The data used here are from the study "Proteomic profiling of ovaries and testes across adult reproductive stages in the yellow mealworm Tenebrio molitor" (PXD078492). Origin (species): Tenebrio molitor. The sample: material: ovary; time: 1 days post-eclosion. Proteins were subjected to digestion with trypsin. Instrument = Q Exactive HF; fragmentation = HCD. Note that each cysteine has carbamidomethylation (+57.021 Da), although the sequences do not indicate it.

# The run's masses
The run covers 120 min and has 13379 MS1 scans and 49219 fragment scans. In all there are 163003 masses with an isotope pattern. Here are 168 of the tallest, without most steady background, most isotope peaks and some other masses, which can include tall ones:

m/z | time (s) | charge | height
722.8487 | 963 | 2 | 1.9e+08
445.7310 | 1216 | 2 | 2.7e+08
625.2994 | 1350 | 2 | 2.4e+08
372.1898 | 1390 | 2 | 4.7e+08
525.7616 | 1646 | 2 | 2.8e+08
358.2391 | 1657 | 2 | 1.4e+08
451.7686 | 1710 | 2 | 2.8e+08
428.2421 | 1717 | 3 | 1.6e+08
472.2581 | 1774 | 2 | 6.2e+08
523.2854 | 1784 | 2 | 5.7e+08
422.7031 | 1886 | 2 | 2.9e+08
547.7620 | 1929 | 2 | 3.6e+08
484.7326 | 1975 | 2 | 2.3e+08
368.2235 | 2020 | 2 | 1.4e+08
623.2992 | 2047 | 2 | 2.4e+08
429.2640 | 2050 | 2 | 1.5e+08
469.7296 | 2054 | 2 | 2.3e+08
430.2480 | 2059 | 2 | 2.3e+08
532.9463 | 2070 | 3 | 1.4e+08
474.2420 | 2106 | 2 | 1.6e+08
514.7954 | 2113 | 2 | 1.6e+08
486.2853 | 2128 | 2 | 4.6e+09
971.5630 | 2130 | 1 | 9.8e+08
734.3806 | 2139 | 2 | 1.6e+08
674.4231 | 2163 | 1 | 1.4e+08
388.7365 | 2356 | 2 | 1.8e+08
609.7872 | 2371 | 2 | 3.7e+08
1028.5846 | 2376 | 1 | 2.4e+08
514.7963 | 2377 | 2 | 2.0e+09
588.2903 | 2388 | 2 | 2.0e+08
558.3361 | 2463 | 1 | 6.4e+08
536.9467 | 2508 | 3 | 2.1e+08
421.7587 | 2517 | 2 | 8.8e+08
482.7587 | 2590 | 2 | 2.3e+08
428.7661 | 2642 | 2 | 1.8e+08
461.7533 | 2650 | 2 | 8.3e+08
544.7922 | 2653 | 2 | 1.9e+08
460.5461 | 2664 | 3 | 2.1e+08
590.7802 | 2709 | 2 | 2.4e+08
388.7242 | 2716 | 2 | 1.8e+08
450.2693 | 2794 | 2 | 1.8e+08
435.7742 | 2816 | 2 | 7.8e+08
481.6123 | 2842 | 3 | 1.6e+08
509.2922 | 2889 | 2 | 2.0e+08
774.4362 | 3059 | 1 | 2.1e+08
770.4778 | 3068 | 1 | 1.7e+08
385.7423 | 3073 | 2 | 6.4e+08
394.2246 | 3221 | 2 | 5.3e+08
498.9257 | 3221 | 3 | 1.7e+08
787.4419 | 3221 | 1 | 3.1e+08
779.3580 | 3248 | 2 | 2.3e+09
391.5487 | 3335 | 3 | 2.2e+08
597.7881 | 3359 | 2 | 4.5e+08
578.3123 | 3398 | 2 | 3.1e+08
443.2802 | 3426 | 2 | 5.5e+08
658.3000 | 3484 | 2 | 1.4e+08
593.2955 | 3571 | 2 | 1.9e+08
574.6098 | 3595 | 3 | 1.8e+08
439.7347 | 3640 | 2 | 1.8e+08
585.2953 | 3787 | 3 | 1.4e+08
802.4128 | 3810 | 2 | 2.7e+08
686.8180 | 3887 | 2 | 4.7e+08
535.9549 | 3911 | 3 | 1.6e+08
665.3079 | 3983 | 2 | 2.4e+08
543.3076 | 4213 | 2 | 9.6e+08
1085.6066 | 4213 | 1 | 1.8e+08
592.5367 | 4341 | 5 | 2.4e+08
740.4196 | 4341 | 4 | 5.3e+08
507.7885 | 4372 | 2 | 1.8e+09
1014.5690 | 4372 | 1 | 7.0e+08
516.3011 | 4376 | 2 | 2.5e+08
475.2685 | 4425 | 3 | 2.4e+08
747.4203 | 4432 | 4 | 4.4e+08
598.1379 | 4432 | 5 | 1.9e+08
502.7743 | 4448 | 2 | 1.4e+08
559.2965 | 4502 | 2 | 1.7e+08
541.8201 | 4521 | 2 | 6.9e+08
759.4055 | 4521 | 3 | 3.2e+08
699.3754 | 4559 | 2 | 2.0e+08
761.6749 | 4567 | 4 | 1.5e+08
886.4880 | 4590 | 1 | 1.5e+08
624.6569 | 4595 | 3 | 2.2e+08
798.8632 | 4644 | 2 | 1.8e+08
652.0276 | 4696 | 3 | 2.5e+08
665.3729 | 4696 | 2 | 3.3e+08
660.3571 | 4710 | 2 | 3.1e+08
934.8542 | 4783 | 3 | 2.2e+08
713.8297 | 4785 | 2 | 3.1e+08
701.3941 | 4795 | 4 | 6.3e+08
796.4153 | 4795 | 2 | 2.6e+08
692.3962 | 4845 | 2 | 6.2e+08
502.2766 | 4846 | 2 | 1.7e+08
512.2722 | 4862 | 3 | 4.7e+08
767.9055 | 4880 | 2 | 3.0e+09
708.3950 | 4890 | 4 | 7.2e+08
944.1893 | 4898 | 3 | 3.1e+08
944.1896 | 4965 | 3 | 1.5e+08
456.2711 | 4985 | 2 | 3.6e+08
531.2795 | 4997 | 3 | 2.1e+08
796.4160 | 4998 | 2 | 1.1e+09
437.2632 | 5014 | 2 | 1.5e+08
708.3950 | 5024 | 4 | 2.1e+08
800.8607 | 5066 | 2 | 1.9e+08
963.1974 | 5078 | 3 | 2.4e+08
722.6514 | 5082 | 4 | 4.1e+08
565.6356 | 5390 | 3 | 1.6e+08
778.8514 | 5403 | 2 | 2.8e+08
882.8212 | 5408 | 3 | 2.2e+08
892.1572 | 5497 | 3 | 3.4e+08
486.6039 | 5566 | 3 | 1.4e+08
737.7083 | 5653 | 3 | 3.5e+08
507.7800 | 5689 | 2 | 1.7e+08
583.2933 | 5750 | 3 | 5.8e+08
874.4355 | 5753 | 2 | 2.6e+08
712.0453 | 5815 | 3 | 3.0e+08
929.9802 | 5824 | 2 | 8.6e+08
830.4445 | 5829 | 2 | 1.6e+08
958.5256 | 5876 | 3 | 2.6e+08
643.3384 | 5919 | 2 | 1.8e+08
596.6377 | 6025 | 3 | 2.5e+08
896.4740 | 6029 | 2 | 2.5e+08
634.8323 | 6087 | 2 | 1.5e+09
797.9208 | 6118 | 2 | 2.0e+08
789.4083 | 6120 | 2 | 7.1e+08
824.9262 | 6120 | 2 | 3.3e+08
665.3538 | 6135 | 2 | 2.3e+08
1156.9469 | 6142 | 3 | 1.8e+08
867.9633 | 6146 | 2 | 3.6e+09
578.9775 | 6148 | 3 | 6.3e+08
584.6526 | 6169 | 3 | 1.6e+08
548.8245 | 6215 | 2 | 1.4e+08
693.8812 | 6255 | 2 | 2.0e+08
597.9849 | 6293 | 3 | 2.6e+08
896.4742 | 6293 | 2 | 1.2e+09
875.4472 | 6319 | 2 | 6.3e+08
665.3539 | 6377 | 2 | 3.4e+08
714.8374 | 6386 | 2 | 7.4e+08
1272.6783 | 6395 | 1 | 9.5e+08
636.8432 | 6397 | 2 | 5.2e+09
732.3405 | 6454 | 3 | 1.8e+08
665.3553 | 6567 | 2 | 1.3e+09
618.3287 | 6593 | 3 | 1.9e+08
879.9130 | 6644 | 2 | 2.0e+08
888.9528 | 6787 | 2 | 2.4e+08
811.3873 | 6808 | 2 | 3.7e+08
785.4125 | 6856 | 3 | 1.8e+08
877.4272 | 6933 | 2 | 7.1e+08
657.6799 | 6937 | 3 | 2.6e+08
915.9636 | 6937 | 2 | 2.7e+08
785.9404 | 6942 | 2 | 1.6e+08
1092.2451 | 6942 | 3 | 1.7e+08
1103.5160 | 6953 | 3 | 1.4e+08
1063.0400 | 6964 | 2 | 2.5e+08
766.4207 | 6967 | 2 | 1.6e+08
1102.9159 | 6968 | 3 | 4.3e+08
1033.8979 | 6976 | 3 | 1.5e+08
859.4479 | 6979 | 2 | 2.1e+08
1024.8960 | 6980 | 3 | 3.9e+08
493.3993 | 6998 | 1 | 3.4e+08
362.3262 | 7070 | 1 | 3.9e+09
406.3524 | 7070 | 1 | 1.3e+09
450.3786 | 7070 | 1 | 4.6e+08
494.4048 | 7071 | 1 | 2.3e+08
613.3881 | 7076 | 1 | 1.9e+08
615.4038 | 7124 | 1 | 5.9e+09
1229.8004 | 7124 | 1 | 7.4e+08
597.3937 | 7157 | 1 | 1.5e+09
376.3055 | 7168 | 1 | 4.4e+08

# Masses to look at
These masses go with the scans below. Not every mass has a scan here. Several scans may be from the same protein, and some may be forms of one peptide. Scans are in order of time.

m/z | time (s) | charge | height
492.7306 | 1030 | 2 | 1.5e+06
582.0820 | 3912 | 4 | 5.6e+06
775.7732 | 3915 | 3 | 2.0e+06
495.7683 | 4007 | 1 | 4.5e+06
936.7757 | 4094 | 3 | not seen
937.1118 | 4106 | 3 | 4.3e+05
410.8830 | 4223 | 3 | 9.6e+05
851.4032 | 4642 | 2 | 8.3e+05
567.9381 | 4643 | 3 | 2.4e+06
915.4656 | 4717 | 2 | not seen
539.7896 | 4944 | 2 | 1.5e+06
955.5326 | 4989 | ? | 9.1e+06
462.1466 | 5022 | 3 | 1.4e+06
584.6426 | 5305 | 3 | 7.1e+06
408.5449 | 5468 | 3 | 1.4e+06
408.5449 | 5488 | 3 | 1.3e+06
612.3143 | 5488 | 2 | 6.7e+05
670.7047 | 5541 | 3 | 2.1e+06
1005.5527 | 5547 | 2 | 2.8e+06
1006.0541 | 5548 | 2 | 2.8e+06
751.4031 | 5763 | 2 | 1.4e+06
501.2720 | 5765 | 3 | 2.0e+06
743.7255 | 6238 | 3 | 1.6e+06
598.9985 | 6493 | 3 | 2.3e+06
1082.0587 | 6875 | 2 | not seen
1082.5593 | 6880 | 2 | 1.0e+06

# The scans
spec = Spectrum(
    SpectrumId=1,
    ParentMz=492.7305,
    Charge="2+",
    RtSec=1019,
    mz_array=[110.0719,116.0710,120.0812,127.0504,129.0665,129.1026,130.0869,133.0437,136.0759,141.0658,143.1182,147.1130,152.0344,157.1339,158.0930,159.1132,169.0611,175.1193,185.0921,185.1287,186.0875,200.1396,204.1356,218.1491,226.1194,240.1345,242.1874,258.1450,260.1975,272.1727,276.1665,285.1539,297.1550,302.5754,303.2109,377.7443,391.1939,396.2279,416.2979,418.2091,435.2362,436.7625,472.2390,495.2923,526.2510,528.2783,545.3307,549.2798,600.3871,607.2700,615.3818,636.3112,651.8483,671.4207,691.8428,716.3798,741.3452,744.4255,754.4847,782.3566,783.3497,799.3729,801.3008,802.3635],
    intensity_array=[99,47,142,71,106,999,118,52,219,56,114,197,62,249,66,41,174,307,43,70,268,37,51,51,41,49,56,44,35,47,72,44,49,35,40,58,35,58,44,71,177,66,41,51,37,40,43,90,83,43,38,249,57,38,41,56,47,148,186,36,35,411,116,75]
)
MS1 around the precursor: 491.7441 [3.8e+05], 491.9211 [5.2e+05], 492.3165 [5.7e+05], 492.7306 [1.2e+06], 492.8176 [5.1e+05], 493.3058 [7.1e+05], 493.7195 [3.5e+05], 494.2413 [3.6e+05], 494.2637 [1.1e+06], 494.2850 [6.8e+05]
Proposed peptide: GQYSNPYR (confidence 0.99)
Protein: SGNH hydrolase-type esterase domain-containing protein (GEV33_012050, A0A8J6LFG6)
Ion assignments: y1 175.1193, y3 435.2362, y4 549.2798, y5 636.3112, y6 799.3729, b2 186.0875, y3-NH3 418.2091, b2-NH3 169.0611, a2 158.0930, imm(Y) 136.0759

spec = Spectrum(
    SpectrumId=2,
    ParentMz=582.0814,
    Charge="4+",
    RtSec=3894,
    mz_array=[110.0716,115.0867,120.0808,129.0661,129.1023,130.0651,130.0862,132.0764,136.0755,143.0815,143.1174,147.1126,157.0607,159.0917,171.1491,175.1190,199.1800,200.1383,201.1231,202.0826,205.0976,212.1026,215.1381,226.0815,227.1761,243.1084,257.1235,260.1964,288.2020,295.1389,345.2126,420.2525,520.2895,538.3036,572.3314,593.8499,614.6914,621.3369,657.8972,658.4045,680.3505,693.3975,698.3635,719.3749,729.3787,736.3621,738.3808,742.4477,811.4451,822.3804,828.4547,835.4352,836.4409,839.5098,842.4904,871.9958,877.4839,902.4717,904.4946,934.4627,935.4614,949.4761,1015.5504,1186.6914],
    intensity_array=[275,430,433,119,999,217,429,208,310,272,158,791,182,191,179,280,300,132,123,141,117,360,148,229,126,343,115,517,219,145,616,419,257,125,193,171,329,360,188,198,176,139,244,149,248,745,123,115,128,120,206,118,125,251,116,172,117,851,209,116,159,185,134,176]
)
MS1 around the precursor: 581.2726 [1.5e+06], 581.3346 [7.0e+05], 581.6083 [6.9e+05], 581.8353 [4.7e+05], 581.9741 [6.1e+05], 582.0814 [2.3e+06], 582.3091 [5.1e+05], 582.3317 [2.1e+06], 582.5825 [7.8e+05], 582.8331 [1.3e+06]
Proposed peptide: AANQVVSNNIKPLHPNAVIPTK (confidence 0.99)
Protein: glutamine--tRNA ligase (GEV33_008428, A0A8J6HGN2)
Ion assignments: y1 147.1126, y3 345.2126, y7 742.4477, y8 2+ 420.2525, y11 1186.6914, y11 2+ 593.8499, y12 2+ 657.8972, y16 2+ 871.9958, y17 3+ 614.6914, b2 143.0815, b3 257.1235, y1-H2O 129.1023, y1-NH3 130.0862, a2 115.0867, imm(H) 110.0716, y12 2+ M+1 658.4045

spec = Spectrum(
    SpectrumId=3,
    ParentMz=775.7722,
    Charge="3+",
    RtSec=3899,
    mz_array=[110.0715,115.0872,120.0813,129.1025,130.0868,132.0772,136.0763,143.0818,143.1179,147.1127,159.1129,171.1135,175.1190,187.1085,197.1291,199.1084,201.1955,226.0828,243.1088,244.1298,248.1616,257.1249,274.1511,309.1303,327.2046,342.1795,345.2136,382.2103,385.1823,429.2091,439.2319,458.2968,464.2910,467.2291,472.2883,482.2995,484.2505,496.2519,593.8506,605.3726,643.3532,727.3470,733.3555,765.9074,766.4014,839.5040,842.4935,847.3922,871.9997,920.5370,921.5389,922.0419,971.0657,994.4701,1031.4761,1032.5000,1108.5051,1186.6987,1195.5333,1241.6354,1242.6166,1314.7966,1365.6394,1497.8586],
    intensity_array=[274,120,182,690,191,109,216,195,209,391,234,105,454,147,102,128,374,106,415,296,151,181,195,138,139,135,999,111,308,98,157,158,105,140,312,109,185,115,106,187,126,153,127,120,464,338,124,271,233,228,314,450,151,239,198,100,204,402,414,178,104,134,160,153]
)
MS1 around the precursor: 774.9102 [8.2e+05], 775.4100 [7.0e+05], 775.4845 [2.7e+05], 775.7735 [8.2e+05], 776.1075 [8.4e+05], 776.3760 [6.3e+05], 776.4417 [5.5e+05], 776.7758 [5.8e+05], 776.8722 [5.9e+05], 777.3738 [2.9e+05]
The same neutral mass as scan 2, at another charge and at about the same time. Recurring here: that scan's b2, b3, y1, y3, y11, y11 2+ and y16 2+.
Proposed peptide: AANQVVSNNIKPLHPNAVIPTK (confidence 0.99)
Protein: glutamine--tRNA ligase (GEV33_008428, A0A8J6HGN2)
Ion assignments: y1 147.1127, y2 248.1616, y3 345.2136, y4 458.2968, y8 839.5040, y11 1186.6987, y11 2+ 593.8506, y12 1314.7966, y16 2+ 871.9997, y17 2+ 921.5389, y18 2+ 971.0657, b2 143.0818, b3 257.1249, b4 385.1823, b5 484.2505, y1-H2O 129.1025, y1-NH3 130.0868, y3-H2O 327.2046, b5-NH3 467.2291, a2 115.0872, internal NQV 342.1795, internal PNAV 382.2103, internal SNNI 429.2091, imm(H) 110.0715, y17 2+ M+1 922.0419

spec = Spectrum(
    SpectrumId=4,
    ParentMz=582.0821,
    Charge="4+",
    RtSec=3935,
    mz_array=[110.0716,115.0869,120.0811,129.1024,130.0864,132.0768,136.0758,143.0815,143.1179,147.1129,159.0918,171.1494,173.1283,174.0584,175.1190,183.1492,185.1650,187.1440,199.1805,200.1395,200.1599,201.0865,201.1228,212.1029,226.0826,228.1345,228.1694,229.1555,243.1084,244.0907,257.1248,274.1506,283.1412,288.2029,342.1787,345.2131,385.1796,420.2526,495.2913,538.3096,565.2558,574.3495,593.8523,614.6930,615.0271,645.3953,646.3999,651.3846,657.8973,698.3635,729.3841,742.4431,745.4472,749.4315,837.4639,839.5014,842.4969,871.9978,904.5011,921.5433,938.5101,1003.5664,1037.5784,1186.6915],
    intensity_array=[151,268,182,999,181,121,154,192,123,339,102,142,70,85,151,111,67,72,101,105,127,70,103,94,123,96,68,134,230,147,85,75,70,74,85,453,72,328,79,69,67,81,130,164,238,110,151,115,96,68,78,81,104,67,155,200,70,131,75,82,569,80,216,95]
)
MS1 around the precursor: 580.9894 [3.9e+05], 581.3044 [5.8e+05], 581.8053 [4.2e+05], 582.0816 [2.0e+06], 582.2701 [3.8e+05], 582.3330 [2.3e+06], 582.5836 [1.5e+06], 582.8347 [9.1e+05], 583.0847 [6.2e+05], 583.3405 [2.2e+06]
Same precursor as scan 2. Shared peaks include that scan's y3, y7, y8 2+, y11, y11 2+, y12 2+, y16 2+ and y17 3+.
Proposed peptide: AANQVVSNNIKPLHPNAVIPTK (confidence 0.99)
Protein: glutamine--tRNA ligase (GEV33_008428, A0A8J6HGN2)
Ion assignments: y1 147.1129, y3 345.2131, y7 742.4431, y8 839.5014, y8 2+ 420.2526, y11 1186.6915, y11 2+ 593.8523, y12 2+ 657.8973, y16 2+ 871.9978, y17 2+ 921.5433, y17 3+ 614.6930, b2 143.0815, b3 257.1248, b4 385.1796, y1-H2O 129.1024, y1-NH3 130.0864, a2 115.0869, internal PNA 283.1412, internal NQV 342.1787, internal PNAVI 495.2913, imm(H) 110.0716, y17 3+ M+1 615.0271

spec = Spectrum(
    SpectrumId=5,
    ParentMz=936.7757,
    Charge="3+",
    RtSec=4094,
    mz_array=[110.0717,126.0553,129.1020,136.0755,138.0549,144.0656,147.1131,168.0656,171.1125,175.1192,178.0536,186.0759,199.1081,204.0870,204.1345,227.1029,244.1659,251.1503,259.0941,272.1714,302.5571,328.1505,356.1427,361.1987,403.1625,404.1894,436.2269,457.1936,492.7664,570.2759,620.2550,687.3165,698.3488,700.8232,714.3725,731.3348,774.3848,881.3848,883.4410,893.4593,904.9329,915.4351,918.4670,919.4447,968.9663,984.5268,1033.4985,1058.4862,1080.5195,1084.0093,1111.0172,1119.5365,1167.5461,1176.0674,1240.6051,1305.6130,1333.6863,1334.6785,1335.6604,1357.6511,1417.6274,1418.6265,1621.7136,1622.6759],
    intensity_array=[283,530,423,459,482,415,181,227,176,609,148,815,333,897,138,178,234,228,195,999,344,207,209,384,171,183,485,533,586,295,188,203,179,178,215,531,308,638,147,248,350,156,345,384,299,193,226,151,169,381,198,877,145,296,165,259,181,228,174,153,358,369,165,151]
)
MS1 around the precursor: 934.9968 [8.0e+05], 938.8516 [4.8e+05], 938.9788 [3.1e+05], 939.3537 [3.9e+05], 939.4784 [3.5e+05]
Proposed peptide: TPEEIATEQGVNVSSLRDPQHDNDR at M+1 (confidence 0.90)
Protein: glutamine--tRNA ligase (GEV33_008428, A0A8J6HGN2)
Ion assignments: y1 175.1192, y3 404.1894, y7 881.3848, y16 2+ 904.9329, y17 2+ 968.9663, y18 2+ 1033.4985, y19 2+ 1084.0093, y20 2+ 1119.5365, y21 2+ 1176.0674, y22 2+ 1240.6051, b2 199.1081, b3 328.1505, b4 457.1936, b5 570.2759, y20-NH3 2+ 1111.0172, y21-NH3 2+ 1167.5461, a2 171.1125, internal PEE 356.1427, imm(H) 110.0717

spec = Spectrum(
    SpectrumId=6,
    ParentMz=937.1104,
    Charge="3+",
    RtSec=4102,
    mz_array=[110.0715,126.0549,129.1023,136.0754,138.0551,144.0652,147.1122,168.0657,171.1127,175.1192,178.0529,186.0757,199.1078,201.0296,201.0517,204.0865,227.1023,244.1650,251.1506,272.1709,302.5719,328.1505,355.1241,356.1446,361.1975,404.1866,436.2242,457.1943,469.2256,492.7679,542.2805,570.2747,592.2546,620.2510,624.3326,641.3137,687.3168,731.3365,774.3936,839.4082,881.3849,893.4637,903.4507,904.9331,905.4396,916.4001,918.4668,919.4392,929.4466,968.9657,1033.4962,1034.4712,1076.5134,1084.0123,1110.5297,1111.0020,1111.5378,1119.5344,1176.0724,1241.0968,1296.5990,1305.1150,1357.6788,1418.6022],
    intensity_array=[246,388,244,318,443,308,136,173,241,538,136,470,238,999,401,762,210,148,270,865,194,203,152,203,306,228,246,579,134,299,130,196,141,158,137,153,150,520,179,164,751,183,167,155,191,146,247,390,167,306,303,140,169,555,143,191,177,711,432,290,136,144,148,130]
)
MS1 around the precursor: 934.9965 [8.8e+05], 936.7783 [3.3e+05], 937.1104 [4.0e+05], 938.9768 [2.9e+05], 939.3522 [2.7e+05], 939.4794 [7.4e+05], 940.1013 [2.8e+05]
Proposed peptide: TPEEIATEQGVNVSSLRDPQHDNDR at M+2 (confidence 0.99)
Protein: glutamine--tRNA ligase (GEV33_008428, A0A8J6HGN2)
Ion assignments: y1 175.1192, y3 404.1866, y7 881.3849, y16 2+ 904.9331, y17 2+ 968.9657, y18 2+ 1033.4962, y19 2+ 1084.0123, y20 2+ 1119.5344, y21 2+ 1176.0724, y23 2+ 1305.1150, b2 199.1078, b3 328.1505, b4 457.1943, b5 570.2747, b6 641.3137, y20-H2O 2+ 1110.5297, y23-NH3 2+ 1296.5990, a2 171.1127, a5 542.2805, internal PEE 356.1446, imm(H) 110.0715, y16 2+ M+1 905.4396

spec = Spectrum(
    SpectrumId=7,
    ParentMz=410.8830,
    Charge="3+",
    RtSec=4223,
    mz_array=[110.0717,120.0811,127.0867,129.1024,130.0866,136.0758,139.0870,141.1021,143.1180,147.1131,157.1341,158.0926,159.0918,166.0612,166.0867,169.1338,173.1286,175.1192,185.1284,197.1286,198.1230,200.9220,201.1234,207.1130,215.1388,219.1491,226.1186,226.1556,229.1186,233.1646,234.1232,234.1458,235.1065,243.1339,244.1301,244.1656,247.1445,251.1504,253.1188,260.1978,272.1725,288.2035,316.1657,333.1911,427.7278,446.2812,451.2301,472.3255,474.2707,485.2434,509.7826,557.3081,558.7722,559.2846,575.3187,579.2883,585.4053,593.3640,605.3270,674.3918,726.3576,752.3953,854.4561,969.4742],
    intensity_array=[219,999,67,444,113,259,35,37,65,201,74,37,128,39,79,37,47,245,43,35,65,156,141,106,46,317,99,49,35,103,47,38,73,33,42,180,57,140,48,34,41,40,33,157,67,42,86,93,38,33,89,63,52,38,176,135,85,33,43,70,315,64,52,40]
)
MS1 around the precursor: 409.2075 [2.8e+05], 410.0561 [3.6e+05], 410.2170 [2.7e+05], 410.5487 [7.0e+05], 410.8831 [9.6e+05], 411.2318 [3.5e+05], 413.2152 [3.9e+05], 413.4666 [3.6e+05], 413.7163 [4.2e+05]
Proposed peptide: IFDKFQFER at M+1 (confidence 0.99)
Protein: glutamine--tRNA ligase (GEV33_008428, A0A8J6HGN2)
Ion assignments: y1 175.1192, y3 451.2301, y3 2+ 226.1186, y4 579.2883, y5 726.3576, y6 854.4561, y6 2+ 427.7278, y7 969.4742, y7 2+ 485.2434, y8 2+ 558.7722, y1-NH3 158.0926, b4-NH3 2+ 244.1301, a2 233.1646, imm(F) 120.0811

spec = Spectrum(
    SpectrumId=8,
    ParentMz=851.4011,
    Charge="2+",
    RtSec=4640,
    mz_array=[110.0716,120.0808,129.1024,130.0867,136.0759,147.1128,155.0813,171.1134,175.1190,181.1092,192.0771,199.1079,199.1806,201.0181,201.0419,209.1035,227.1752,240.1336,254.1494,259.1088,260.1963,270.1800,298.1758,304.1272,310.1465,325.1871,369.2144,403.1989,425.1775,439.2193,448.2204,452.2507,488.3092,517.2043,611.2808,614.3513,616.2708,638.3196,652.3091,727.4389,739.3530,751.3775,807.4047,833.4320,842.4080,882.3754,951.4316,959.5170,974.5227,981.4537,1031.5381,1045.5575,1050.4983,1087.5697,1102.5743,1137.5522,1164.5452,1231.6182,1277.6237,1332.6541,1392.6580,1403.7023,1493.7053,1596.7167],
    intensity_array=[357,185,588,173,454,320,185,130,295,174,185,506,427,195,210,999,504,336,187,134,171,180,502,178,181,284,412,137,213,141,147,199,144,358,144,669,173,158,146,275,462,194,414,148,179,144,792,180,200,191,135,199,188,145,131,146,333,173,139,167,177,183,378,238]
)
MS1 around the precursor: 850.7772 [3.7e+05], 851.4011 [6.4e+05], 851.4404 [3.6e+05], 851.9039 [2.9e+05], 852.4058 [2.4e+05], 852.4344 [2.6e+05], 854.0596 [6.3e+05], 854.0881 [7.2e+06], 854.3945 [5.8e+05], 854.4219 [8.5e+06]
Proposed peptide: AHTDINVPDWSQYR (confidence 0.99)
Protein: glutamine--tRNA ligase (GEV33_008428, A0A8J6HGN2)
Ion assignments: y1 175.1190, y5 739.3530, y7 951.4316, y8 1050.4983, y9 1164.5452, y10 1277.6237, y11 1392.6580, y12 1493.7053, b2 209.1035, b3 310.1465, b4 425.1775, b6 652.3091, b7 751.3775, a2 181.1092, parent-H2O 2+ 842.4080, internal DWSQ 517.2043, imm(H) 110.0716, imm(Y) 136.0759

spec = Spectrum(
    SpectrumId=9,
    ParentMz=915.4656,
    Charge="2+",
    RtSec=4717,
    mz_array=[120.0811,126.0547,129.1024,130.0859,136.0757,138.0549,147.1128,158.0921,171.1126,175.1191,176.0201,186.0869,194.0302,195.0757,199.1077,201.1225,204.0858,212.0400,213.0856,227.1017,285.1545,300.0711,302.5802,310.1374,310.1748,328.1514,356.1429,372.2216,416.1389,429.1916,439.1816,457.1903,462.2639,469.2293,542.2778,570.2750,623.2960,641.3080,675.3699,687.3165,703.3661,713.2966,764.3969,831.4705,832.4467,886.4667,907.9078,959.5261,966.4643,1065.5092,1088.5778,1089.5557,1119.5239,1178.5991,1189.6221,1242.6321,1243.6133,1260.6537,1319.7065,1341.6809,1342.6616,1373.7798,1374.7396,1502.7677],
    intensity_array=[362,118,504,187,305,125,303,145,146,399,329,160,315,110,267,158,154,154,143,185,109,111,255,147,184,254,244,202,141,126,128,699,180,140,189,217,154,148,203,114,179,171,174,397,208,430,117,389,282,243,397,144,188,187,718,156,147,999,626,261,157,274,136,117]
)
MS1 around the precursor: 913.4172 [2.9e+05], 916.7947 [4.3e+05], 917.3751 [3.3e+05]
Proposed peptide: TPEEIATEQGVNVSSLR (confidence 0.99)
Protein: glutamine--tRNA ligase (GEV33_008428, A0A8J6HGN2)
Ion assignments: y1 175.1191, y4 462.2639, y6 675.3699, y8 831.4705, y9 959.5261, y10 1088.5778, y11 1189.6221, y12 1260.6537, y14 1502.7677, b2 199.1077, b3 328.1514, b4 457.1903, b5 570.2750, b6 641.3080, y1-NH3 158.0921, y12-H2O 1242.6321, y12-NH3 1243.6133, b3-H2O 310.1374, b4-H2O 439.1816, b6-H2O 623.2960, a2 171.1126, a5 542.2778, internal QG 186.0869, internal SL 201.1225, internal PE 227.1017, internal QGV 285.1545, internal PEE 356.1429, internal PEEI 469.2293

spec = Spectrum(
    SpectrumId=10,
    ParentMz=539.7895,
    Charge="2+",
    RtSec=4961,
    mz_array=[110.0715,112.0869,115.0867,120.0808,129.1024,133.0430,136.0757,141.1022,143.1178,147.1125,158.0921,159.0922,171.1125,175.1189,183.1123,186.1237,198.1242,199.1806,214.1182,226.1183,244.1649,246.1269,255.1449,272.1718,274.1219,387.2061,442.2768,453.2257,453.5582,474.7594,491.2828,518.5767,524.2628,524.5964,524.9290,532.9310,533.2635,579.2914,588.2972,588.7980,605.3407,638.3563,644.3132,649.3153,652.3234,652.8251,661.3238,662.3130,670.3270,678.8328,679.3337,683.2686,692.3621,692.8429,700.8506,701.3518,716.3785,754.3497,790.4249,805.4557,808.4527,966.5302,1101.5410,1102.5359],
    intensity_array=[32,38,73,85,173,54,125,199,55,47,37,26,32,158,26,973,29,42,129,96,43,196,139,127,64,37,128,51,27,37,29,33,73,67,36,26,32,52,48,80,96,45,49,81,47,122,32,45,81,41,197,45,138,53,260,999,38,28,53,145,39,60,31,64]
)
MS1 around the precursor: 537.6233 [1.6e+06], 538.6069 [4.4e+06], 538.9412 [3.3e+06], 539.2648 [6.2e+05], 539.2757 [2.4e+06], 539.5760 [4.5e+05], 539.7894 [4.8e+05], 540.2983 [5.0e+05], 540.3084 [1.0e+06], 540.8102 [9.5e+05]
Proposed peptide: CLLIEQFR (confidence 0.35)
Protein: Ig-like domain-containing protein (GEV33_007443, A0A8J6LD11), if the peptide is right
Ion assignments: y1 175.1189, y4 579.2914, y6 805.4557, b2 274.1219, b3 387.2061, y1-NH3 158.0921, a1 133.0430, a2 246.1269, imm(R-NH3) 112.0869, imm(F) 120.0808

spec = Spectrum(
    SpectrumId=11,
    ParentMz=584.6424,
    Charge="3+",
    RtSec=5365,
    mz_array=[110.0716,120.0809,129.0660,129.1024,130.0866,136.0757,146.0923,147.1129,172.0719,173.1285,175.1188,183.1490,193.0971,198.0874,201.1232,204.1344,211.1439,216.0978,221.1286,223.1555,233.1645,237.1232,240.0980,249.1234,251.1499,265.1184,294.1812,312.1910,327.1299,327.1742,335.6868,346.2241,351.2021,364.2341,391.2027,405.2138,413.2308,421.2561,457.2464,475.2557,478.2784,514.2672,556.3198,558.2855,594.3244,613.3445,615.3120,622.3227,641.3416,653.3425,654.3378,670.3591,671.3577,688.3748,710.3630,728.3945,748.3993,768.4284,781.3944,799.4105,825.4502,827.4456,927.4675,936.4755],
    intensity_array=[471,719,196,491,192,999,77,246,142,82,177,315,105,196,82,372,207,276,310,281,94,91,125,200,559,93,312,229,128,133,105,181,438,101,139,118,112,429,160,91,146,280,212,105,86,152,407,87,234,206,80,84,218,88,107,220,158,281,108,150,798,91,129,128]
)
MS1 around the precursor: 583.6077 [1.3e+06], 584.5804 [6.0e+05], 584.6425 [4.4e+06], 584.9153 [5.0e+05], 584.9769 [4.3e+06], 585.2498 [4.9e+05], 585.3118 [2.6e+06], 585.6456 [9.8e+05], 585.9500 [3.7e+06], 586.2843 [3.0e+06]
Proposed peptide: no peptide assigned

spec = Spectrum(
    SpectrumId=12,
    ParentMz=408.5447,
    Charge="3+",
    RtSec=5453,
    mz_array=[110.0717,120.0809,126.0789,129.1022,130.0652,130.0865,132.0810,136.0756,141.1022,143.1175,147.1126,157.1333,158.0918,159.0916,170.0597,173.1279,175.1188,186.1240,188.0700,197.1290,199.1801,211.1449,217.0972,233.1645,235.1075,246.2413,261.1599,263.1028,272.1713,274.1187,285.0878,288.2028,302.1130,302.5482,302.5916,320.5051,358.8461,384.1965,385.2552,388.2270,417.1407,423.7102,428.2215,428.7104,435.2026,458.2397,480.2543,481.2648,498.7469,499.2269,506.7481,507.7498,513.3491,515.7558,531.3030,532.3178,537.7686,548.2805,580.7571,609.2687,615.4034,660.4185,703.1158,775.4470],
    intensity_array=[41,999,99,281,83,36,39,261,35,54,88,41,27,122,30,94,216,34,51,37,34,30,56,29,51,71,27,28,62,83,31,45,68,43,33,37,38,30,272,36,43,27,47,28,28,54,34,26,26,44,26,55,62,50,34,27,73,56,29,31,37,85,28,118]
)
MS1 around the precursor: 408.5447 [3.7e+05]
Proposed peptide: FDWDFKPIR (confidence 0.99)
Protein: Ig-like domain-containing protein (GEV33_007443, A0A8J6LD11)
Ion assignments: y1 175.1188, y2 288.2028, y3 385.2552, y4 513.3491, y5 660.4185, y6 775.4470, y6 2+ 388.2270, y7 2+ 481.2648, b2 263.1028, y1-NH3 158.0918, a2 235.1075, internal PI 211.1449, internal DW-CO 274.1187, internal DW 302.1130, internal DWD 417.1407, imm(F) 120.0809, imm(W) 159.0916

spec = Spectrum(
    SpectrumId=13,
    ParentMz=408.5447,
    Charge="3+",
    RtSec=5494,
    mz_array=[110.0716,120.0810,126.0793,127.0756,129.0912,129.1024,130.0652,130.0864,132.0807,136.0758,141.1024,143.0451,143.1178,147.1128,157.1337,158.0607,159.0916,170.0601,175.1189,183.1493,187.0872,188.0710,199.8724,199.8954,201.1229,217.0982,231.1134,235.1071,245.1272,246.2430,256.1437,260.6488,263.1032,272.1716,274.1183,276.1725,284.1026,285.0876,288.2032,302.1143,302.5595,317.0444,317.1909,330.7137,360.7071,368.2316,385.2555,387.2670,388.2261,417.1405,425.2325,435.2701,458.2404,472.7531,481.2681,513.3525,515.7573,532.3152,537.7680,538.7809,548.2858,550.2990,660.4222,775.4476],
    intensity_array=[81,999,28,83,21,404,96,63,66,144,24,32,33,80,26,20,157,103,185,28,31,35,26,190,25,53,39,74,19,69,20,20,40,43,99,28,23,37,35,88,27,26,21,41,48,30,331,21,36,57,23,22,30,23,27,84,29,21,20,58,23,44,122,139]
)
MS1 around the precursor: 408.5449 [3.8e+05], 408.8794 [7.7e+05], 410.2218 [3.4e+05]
The same precursor as scan 12. Shared peaks include that scan's y1, y2, y3, y4, y5, y6, y6 2+ and y7 2+.
Proposed peptide: FDWDFKPIR (confidence 0.99)
Protein: Ig-like domain-containing protein (GEV33_007443, A0A8J6LD11)
Ion assignments: y1 175.1189, y2 288.2032, y3 385.2555, y4 513.3525, y5 660.4222, y5 2+ 330.7137, y6 775.4476, y6 2+ 388.2261, y7 2+ 481.2681, y8 2+ 538.7809, b2 263.1032, y3-NH3 368.2316, y7-NH3 2+ 472.7531, a2 235.1071, internal DW-CO 274.1183, internal FK 276.1725, internal DW 302.1143, internal DWD 417.1405, imm(F) 120.0810, imm(W) 159.0916

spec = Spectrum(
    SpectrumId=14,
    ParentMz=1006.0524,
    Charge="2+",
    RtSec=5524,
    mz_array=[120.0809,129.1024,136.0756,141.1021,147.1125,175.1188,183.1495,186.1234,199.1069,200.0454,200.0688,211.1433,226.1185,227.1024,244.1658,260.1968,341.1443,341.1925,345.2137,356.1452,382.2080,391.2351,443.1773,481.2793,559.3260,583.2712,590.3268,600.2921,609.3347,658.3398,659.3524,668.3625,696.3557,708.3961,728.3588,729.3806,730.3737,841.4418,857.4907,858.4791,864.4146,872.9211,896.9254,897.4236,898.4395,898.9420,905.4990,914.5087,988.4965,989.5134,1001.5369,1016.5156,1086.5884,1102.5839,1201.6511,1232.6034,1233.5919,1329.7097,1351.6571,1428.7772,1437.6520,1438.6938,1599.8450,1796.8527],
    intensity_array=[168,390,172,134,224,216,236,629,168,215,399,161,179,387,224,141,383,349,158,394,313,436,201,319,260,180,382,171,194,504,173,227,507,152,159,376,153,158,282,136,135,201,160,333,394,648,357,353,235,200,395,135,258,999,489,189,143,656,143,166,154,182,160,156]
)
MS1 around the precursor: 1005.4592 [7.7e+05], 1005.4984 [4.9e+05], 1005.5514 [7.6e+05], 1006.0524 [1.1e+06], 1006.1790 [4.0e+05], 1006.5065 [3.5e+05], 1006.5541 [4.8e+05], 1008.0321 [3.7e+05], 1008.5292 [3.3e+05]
Proposed peptide: SLPLGNVQVTSGPAVSTQVR at M+1 (confidence 0.99)
Protein: glutamine--tRNA ligase (GEV33_008428, A0A8J6HGN2)
Ion assignments: y1 175.1188, y5 590.3268, y8 857.4907, y9 914.5087, y10 1001.5369, y11 1102.5839, y12 1201.6511, y13 1329.7097, y14 1428.7772, y16 1599.8450, y18 2+ 905.4990, internal GPA 226.1185, internal PLGN 382.2080, internal PLGNV 481.2793, internal PLGNVQ 609.3347

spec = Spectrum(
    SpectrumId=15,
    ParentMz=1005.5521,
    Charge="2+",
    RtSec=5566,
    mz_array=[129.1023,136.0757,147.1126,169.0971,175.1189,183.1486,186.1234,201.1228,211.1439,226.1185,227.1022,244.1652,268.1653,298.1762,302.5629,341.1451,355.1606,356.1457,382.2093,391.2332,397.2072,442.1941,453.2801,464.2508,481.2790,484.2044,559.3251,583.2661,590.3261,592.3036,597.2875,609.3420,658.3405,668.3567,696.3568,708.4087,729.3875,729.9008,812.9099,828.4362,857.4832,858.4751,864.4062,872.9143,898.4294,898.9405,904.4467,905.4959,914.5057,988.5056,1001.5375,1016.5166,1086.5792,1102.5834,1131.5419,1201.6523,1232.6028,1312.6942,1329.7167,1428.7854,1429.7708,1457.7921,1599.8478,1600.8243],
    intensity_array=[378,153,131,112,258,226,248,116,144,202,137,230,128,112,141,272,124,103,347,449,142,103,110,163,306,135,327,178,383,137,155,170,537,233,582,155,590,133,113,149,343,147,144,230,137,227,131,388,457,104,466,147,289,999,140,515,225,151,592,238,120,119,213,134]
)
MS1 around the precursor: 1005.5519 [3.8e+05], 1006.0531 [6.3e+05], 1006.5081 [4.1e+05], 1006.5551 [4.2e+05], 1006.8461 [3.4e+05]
Proposed peptide: SLPLGNVQVTSGPAVSTQVR (confidence 0.99)
Protein: glutamine--tRNA ligase (GEV33_008428, A0A8J6HGN2)
Ion assignments: y1 175.1189, y5 590.3261, y8 857.4832, y9 914.5057, y10 1001.5375, y11 1102.5834, y12 1201.6523, y13 1329.7167, y14 1428.7854, y16 1599.8478, y18 2+ 905.4959, b2 201.1228, b3 298.1762, y13-NH3 1312.6942, internal GPA 226.1185, internal PLG 268.1653, internal PLGN 382.2093, internal PLGNV 481.2790

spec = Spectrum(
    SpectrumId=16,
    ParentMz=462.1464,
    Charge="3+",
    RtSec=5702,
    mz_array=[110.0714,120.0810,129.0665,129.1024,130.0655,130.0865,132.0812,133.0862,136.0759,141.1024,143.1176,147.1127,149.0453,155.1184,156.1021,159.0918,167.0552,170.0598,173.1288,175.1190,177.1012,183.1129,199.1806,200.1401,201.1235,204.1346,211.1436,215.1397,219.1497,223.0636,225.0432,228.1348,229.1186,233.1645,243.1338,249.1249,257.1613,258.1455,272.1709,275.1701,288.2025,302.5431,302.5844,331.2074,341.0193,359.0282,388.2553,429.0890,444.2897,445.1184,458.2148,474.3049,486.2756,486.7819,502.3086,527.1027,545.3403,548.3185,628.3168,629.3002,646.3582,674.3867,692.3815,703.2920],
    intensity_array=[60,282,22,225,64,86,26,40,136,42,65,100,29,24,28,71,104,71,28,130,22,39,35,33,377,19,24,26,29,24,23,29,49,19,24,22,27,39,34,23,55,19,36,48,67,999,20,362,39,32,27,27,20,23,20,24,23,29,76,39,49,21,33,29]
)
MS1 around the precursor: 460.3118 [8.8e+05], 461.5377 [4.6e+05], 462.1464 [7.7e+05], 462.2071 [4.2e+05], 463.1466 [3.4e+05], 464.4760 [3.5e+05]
Proposed peptide: not identified

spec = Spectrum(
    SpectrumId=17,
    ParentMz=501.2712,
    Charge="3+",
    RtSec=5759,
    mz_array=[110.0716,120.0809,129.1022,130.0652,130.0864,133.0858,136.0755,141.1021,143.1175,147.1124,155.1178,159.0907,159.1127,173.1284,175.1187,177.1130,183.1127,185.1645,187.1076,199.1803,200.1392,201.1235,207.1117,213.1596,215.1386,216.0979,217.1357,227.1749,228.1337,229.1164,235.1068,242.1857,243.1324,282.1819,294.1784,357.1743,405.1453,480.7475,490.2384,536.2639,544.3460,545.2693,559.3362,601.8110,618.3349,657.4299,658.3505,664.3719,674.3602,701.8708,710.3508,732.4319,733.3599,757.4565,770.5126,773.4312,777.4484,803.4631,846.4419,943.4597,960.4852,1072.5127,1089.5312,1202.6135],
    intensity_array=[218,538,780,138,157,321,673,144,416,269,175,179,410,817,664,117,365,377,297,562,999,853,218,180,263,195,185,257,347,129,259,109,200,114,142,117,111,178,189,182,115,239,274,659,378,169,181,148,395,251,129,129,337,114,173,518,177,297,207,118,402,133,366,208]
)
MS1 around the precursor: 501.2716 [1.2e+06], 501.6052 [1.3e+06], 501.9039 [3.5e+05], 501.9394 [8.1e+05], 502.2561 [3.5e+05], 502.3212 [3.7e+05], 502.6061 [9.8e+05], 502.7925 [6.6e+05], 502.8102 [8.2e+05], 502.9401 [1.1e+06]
Proposed peptide: VSILENLDKWER (confidence 0.99)
Protein: glutamine--tRNA ligase (GEV33_008428, A0A8J6HGN2)
Ion assignments: y1 175.1187, y3 490.2384, y4 618.3349, y5 733.3599, y6 846.4419, y7 960.4852, y7 2+ 480.7475, y8 1089.5312, y8 2+ 545.2693, y9 1202.6135, y9 2+ 601.8110, y10 2+ 658.3505, y11 2+ 701.8708, b2 187.1076, y7-NH3 943.4597, y8-NH3 1072.5127, y8-H2O 2+ 536.2639, b3-H2O 282.1819, a2 159.1127, internal LEN 357.1743, imm(W) 159.0907

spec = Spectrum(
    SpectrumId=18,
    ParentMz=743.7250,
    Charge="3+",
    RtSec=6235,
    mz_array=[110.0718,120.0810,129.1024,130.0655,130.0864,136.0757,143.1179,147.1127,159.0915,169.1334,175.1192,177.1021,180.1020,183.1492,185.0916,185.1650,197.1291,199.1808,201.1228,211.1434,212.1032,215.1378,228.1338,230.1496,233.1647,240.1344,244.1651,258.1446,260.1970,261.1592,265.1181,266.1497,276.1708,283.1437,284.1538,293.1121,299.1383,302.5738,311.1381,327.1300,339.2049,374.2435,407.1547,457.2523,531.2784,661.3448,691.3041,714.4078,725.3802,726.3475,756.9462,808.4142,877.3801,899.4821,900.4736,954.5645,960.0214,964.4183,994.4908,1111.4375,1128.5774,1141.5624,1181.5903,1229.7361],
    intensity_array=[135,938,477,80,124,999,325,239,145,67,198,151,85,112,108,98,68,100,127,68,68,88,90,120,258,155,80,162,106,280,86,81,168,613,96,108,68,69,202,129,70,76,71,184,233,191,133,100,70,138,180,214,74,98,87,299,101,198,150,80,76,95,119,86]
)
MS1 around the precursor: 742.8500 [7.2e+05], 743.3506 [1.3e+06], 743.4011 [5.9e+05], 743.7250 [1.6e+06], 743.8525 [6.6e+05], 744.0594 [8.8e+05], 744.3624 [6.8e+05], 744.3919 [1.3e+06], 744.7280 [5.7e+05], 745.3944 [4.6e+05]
Proposed peptide: FYYENPSVFKPEQLVQIK (confidence 0.90)
Protein: Ig-like domain-containing protein (GEV33_007443, A0A8J6LD11)
Ion assignments: y1 147.1127, y2 260.1970, y4 2+ 244.1651, y8 954.5645, y10 1229.7361, y13 2+ 756.9462, y16 2+ 960.0214, b2 311.1381, y1-H2O 129.1024, y1-NH3 130.0864, a2 283.1437, internal YEN 407.1547, imm(F) 120.0810, imm(Y) 136.0757

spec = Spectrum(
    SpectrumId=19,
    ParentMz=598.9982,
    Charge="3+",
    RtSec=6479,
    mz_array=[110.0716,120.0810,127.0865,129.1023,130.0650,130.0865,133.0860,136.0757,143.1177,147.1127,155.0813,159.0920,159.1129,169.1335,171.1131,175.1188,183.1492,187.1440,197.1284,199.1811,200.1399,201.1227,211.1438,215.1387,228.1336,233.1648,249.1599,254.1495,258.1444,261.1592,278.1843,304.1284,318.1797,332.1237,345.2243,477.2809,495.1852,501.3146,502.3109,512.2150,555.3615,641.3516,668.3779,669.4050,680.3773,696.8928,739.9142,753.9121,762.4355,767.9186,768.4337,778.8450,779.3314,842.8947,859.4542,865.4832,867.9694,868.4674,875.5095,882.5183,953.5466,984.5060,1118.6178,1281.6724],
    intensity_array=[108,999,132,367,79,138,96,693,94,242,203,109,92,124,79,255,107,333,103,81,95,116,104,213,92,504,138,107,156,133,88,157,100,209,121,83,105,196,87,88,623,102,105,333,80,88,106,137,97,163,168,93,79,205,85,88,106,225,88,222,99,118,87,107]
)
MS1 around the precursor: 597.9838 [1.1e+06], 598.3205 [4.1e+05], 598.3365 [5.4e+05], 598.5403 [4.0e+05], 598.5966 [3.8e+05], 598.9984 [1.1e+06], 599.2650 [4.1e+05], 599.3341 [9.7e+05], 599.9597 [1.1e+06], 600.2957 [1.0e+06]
Proposed peptide: IFGPVYDKLCTLLQK (confidence 0.99)
Protein: SGNH hydrolase-type esterase domain-containing protein (GEV33_012050, A0A8J6LFG6)
Ion assignments: y1 147.1127, y7 875.5095, y8 2+ 502.3109, y9 1118.6178, y10 1281.6724, y10 2+ 641.3516, y13 2+ 767.9186, b2 261.1592, b3 318.1797, y1-H2O 129.1023, y1-NH3 130.0865, y2-NH3 258.1444, a2 233.1648, internal GPV 254.1495, imm(F) 120.0810, imm(Y) 136.0757

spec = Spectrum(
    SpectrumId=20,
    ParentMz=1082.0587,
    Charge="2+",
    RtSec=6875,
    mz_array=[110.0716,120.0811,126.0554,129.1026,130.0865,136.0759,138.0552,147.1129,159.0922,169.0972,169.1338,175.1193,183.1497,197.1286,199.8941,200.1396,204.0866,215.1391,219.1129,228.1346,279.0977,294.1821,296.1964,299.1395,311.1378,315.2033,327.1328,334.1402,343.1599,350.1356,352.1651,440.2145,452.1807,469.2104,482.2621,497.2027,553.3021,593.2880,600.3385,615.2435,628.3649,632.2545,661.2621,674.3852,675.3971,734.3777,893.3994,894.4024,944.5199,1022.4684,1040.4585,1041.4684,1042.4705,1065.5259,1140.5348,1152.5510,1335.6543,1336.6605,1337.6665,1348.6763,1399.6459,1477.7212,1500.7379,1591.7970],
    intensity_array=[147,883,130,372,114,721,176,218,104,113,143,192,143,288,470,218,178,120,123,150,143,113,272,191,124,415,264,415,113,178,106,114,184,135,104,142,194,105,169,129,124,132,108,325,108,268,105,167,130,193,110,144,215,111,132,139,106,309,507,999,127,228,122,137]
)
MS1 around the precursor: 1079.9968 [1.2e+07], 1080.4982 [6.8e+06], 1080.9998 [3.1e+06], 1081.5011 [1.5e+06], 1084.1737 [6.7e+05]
Proposed peptide: LTVADALEPVSFEDGETIVR at M+2 (confidence 0.90)
Protein: glutamine--tRNA ligase (GEV33_008428, A0A8J6HGN2)
Ion assignments: y1 175.1193, y6 674.3852, y9 1065.5259, y10 1152.5510, y12 1348.6763, y13 1477.7212, b2 215.1391, y5-NH3 600.3385, b2-H2O 197.1286, b3-H2O 296.1964, b5-H2O 482.2621, b6-H2O 553.3021, imm(F) 120.0811

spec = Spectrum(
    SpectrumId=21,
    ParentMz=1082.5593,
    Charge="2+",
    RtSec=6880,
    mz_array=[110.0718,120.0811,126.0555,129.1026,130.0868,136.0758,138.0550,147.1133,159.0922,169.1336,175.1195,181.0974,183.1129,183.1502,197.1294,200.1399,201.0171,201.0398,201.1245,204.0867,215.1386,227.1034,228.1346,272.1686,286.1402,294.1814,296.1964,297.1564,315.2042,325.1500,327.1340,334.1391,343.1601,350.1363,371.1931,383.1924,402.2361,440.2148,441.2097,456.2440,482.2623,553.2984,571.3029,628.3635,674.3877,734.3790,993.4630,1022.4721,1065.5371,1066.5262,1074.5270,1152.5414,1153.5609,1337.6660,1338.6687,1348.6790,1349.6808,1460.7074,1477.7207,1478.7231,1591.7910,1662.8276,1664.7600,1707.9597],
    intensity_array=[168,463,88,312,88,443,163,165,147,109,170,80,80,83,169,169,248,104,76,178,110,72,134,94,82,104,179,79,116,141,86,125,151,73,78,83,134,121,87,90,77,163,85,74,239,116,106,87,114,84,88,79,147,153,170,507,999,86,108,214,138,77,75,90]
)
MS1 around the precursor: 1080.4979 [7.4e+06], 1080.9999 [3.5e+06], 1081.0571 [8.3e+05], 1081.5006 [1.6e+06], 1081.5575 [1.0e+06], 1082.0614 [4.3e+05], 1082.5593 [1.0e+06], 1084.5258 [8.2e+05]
Proposed peptide: LTVADALEPVSFEDGETIVR at M+3 (confidence 0.90)
Protein: glutamine--tRNA ligase (GEV33_008428, A0A8J6HGN2)
Ion assignments: y1 175.1195, y6 674.3877, y9 1065.5371, y10 1152.5414, y12 1348.6790, y13 1477.7207, b2 215.1386, b6 571.3029, y13-NH3 1460.7074, b2-H2O 197.1294, b3-H2O 296.1964, b5-H2O 482.2623, b6-H2O 553.2984, internal VAD 286.1402, internal ADAL 371.1931, imm(F) 120.0811, y12 M+1 1349.6808, y13 M+1 1478.7231

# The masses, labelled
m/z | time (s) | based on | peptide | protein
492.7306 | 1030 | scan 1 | GQYSNPYR | SGNH hydrolase-type esterase domain-containing protein (A0A8J6LFG6)
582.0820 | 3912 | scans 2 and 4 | AANQVVSNNIKPLHPNAVIPTK | glutamine--tRNA ligase (A0A8J6HGN2)
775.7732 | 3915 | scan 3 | AANQVVSNNIKPLHPNAVIPTK | glutamine--tRNA ligase (A0A8J6HGN2)
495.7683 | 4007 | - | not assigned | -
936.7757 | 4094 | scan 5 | TPEEIATEQGVNVSSLRDPQHDNDR at M+1 | glutamine--tRNA ligase (A0A8J6HGN2)
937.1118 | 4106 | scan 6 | TPEEIATEQGVNVSSLRDPQHDNDR at M+2 | glutamine--tRNA ligase (A0A8J6HGN2)
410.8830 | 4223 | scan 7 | IFDKFQFER at M+1 | glutamine--tRNA ligase (A0A8J6HGN2)
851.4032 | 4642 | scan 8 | AHTDINVPDWSQYR | glutamine--tRNA ligase (A0A8J6HGN2)
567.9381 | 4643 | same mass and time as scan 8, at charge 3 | AHTDINVPDWSQYR | glutamine--tRNA ligase (A0A8J6HGN2)
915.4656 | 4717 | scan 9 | TPEEIATEQGVNVSSLR | glutamine--tRNA ligase (A0A8J6HGN2)
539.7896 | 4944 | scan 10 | CLLIEQFR (only a guess) | Ig-like domain-containing protein (A0A8J6LD11), if the peptide is right
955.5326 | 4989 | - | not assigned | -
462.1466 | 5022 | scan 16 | not assigned | -
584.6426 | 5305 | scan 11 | not assigned | -
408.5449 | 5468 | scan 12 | FDWDFKPIR | Ig-like domain-containing protein (A0A8J6LD11)
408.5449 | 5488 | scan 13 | FDWDFKPIR | Ig-like domain-containing protein (A0A8J6LD11)
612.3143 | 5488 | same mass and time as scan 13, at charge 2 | FDWDFKPIR | Ig-like domain-containing protein (A0A8J6LD11)
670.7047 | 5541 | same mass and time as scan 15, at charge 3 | SLPLGNVQVTSGPAVSTQVR | glutamine--tRNA ligase (A0A8J6HGN2)
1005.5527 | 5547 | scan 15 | SLPLGNVQVTSGPAVSTQVR | glutamine--tRNA ligase (A0A8J6HGN2)
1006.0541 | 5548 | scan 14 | SLPLGNVQVTSGPAVSTQVR at M+1 | glutamine--tRNA ligase (A0A8J6HGN2)
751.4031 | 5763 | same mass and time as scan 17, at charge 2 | VSILENLDKWER | glutamine--tRNA ligase (A0A8J6HGN2)
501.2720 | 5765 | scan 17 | VSILENLDKWER | glutamine--tRNA ligase (A0A8J6HGN2)
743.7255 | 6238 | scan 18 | FYYENPSVFKPEQLVQIK | Ig-like domain-containing protein (A0A8J6LD11)
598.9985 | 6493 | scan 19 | IFGPVYDKLCTLLQK | SGNH hydrolase-type esterase domain-containing protein (A0A8J6LFG6)
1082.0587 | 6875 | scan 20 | LTVADALEPVSFEDGETIVR at M+2 | glutamine--tRNA ligase (A0A8J6HGN2)
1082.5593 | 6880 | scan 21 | LTVADALEPVSFEDGETIVR at M+3 | glutamine--tRNA ligase (A0A8J6HGN2)

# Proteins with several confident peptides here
- Scans 1 and 19: 2 peptides of SGNH hydrolase-type esterase domain-containing protein (GEV33_012050, A0A8J6LFG6). These scans cover residues 139-146 and 208-222 of its 222 residues.
- Scans 2, 3, 4, 5, 6, 7, 8, 9, 14, 15, 17, 20 and 21: 8 peptides of glutamine--tRNA ligase (GEV33_008428, A0A8J6HGN2). These scans cover residues 192-223, 1625-1633, 1657-1678, 1696-1715, 1717-1730 and 1818-1842 of its 1953 residues.
- Scans 12, 13 and 18: 2 peptides of Ig-like domain-containing protein (GEV33_007443, A0A8J6LD11). These scans cover residues 884-892 and 1049-1066 of its 1192 residues. Scan 10 may belong here too.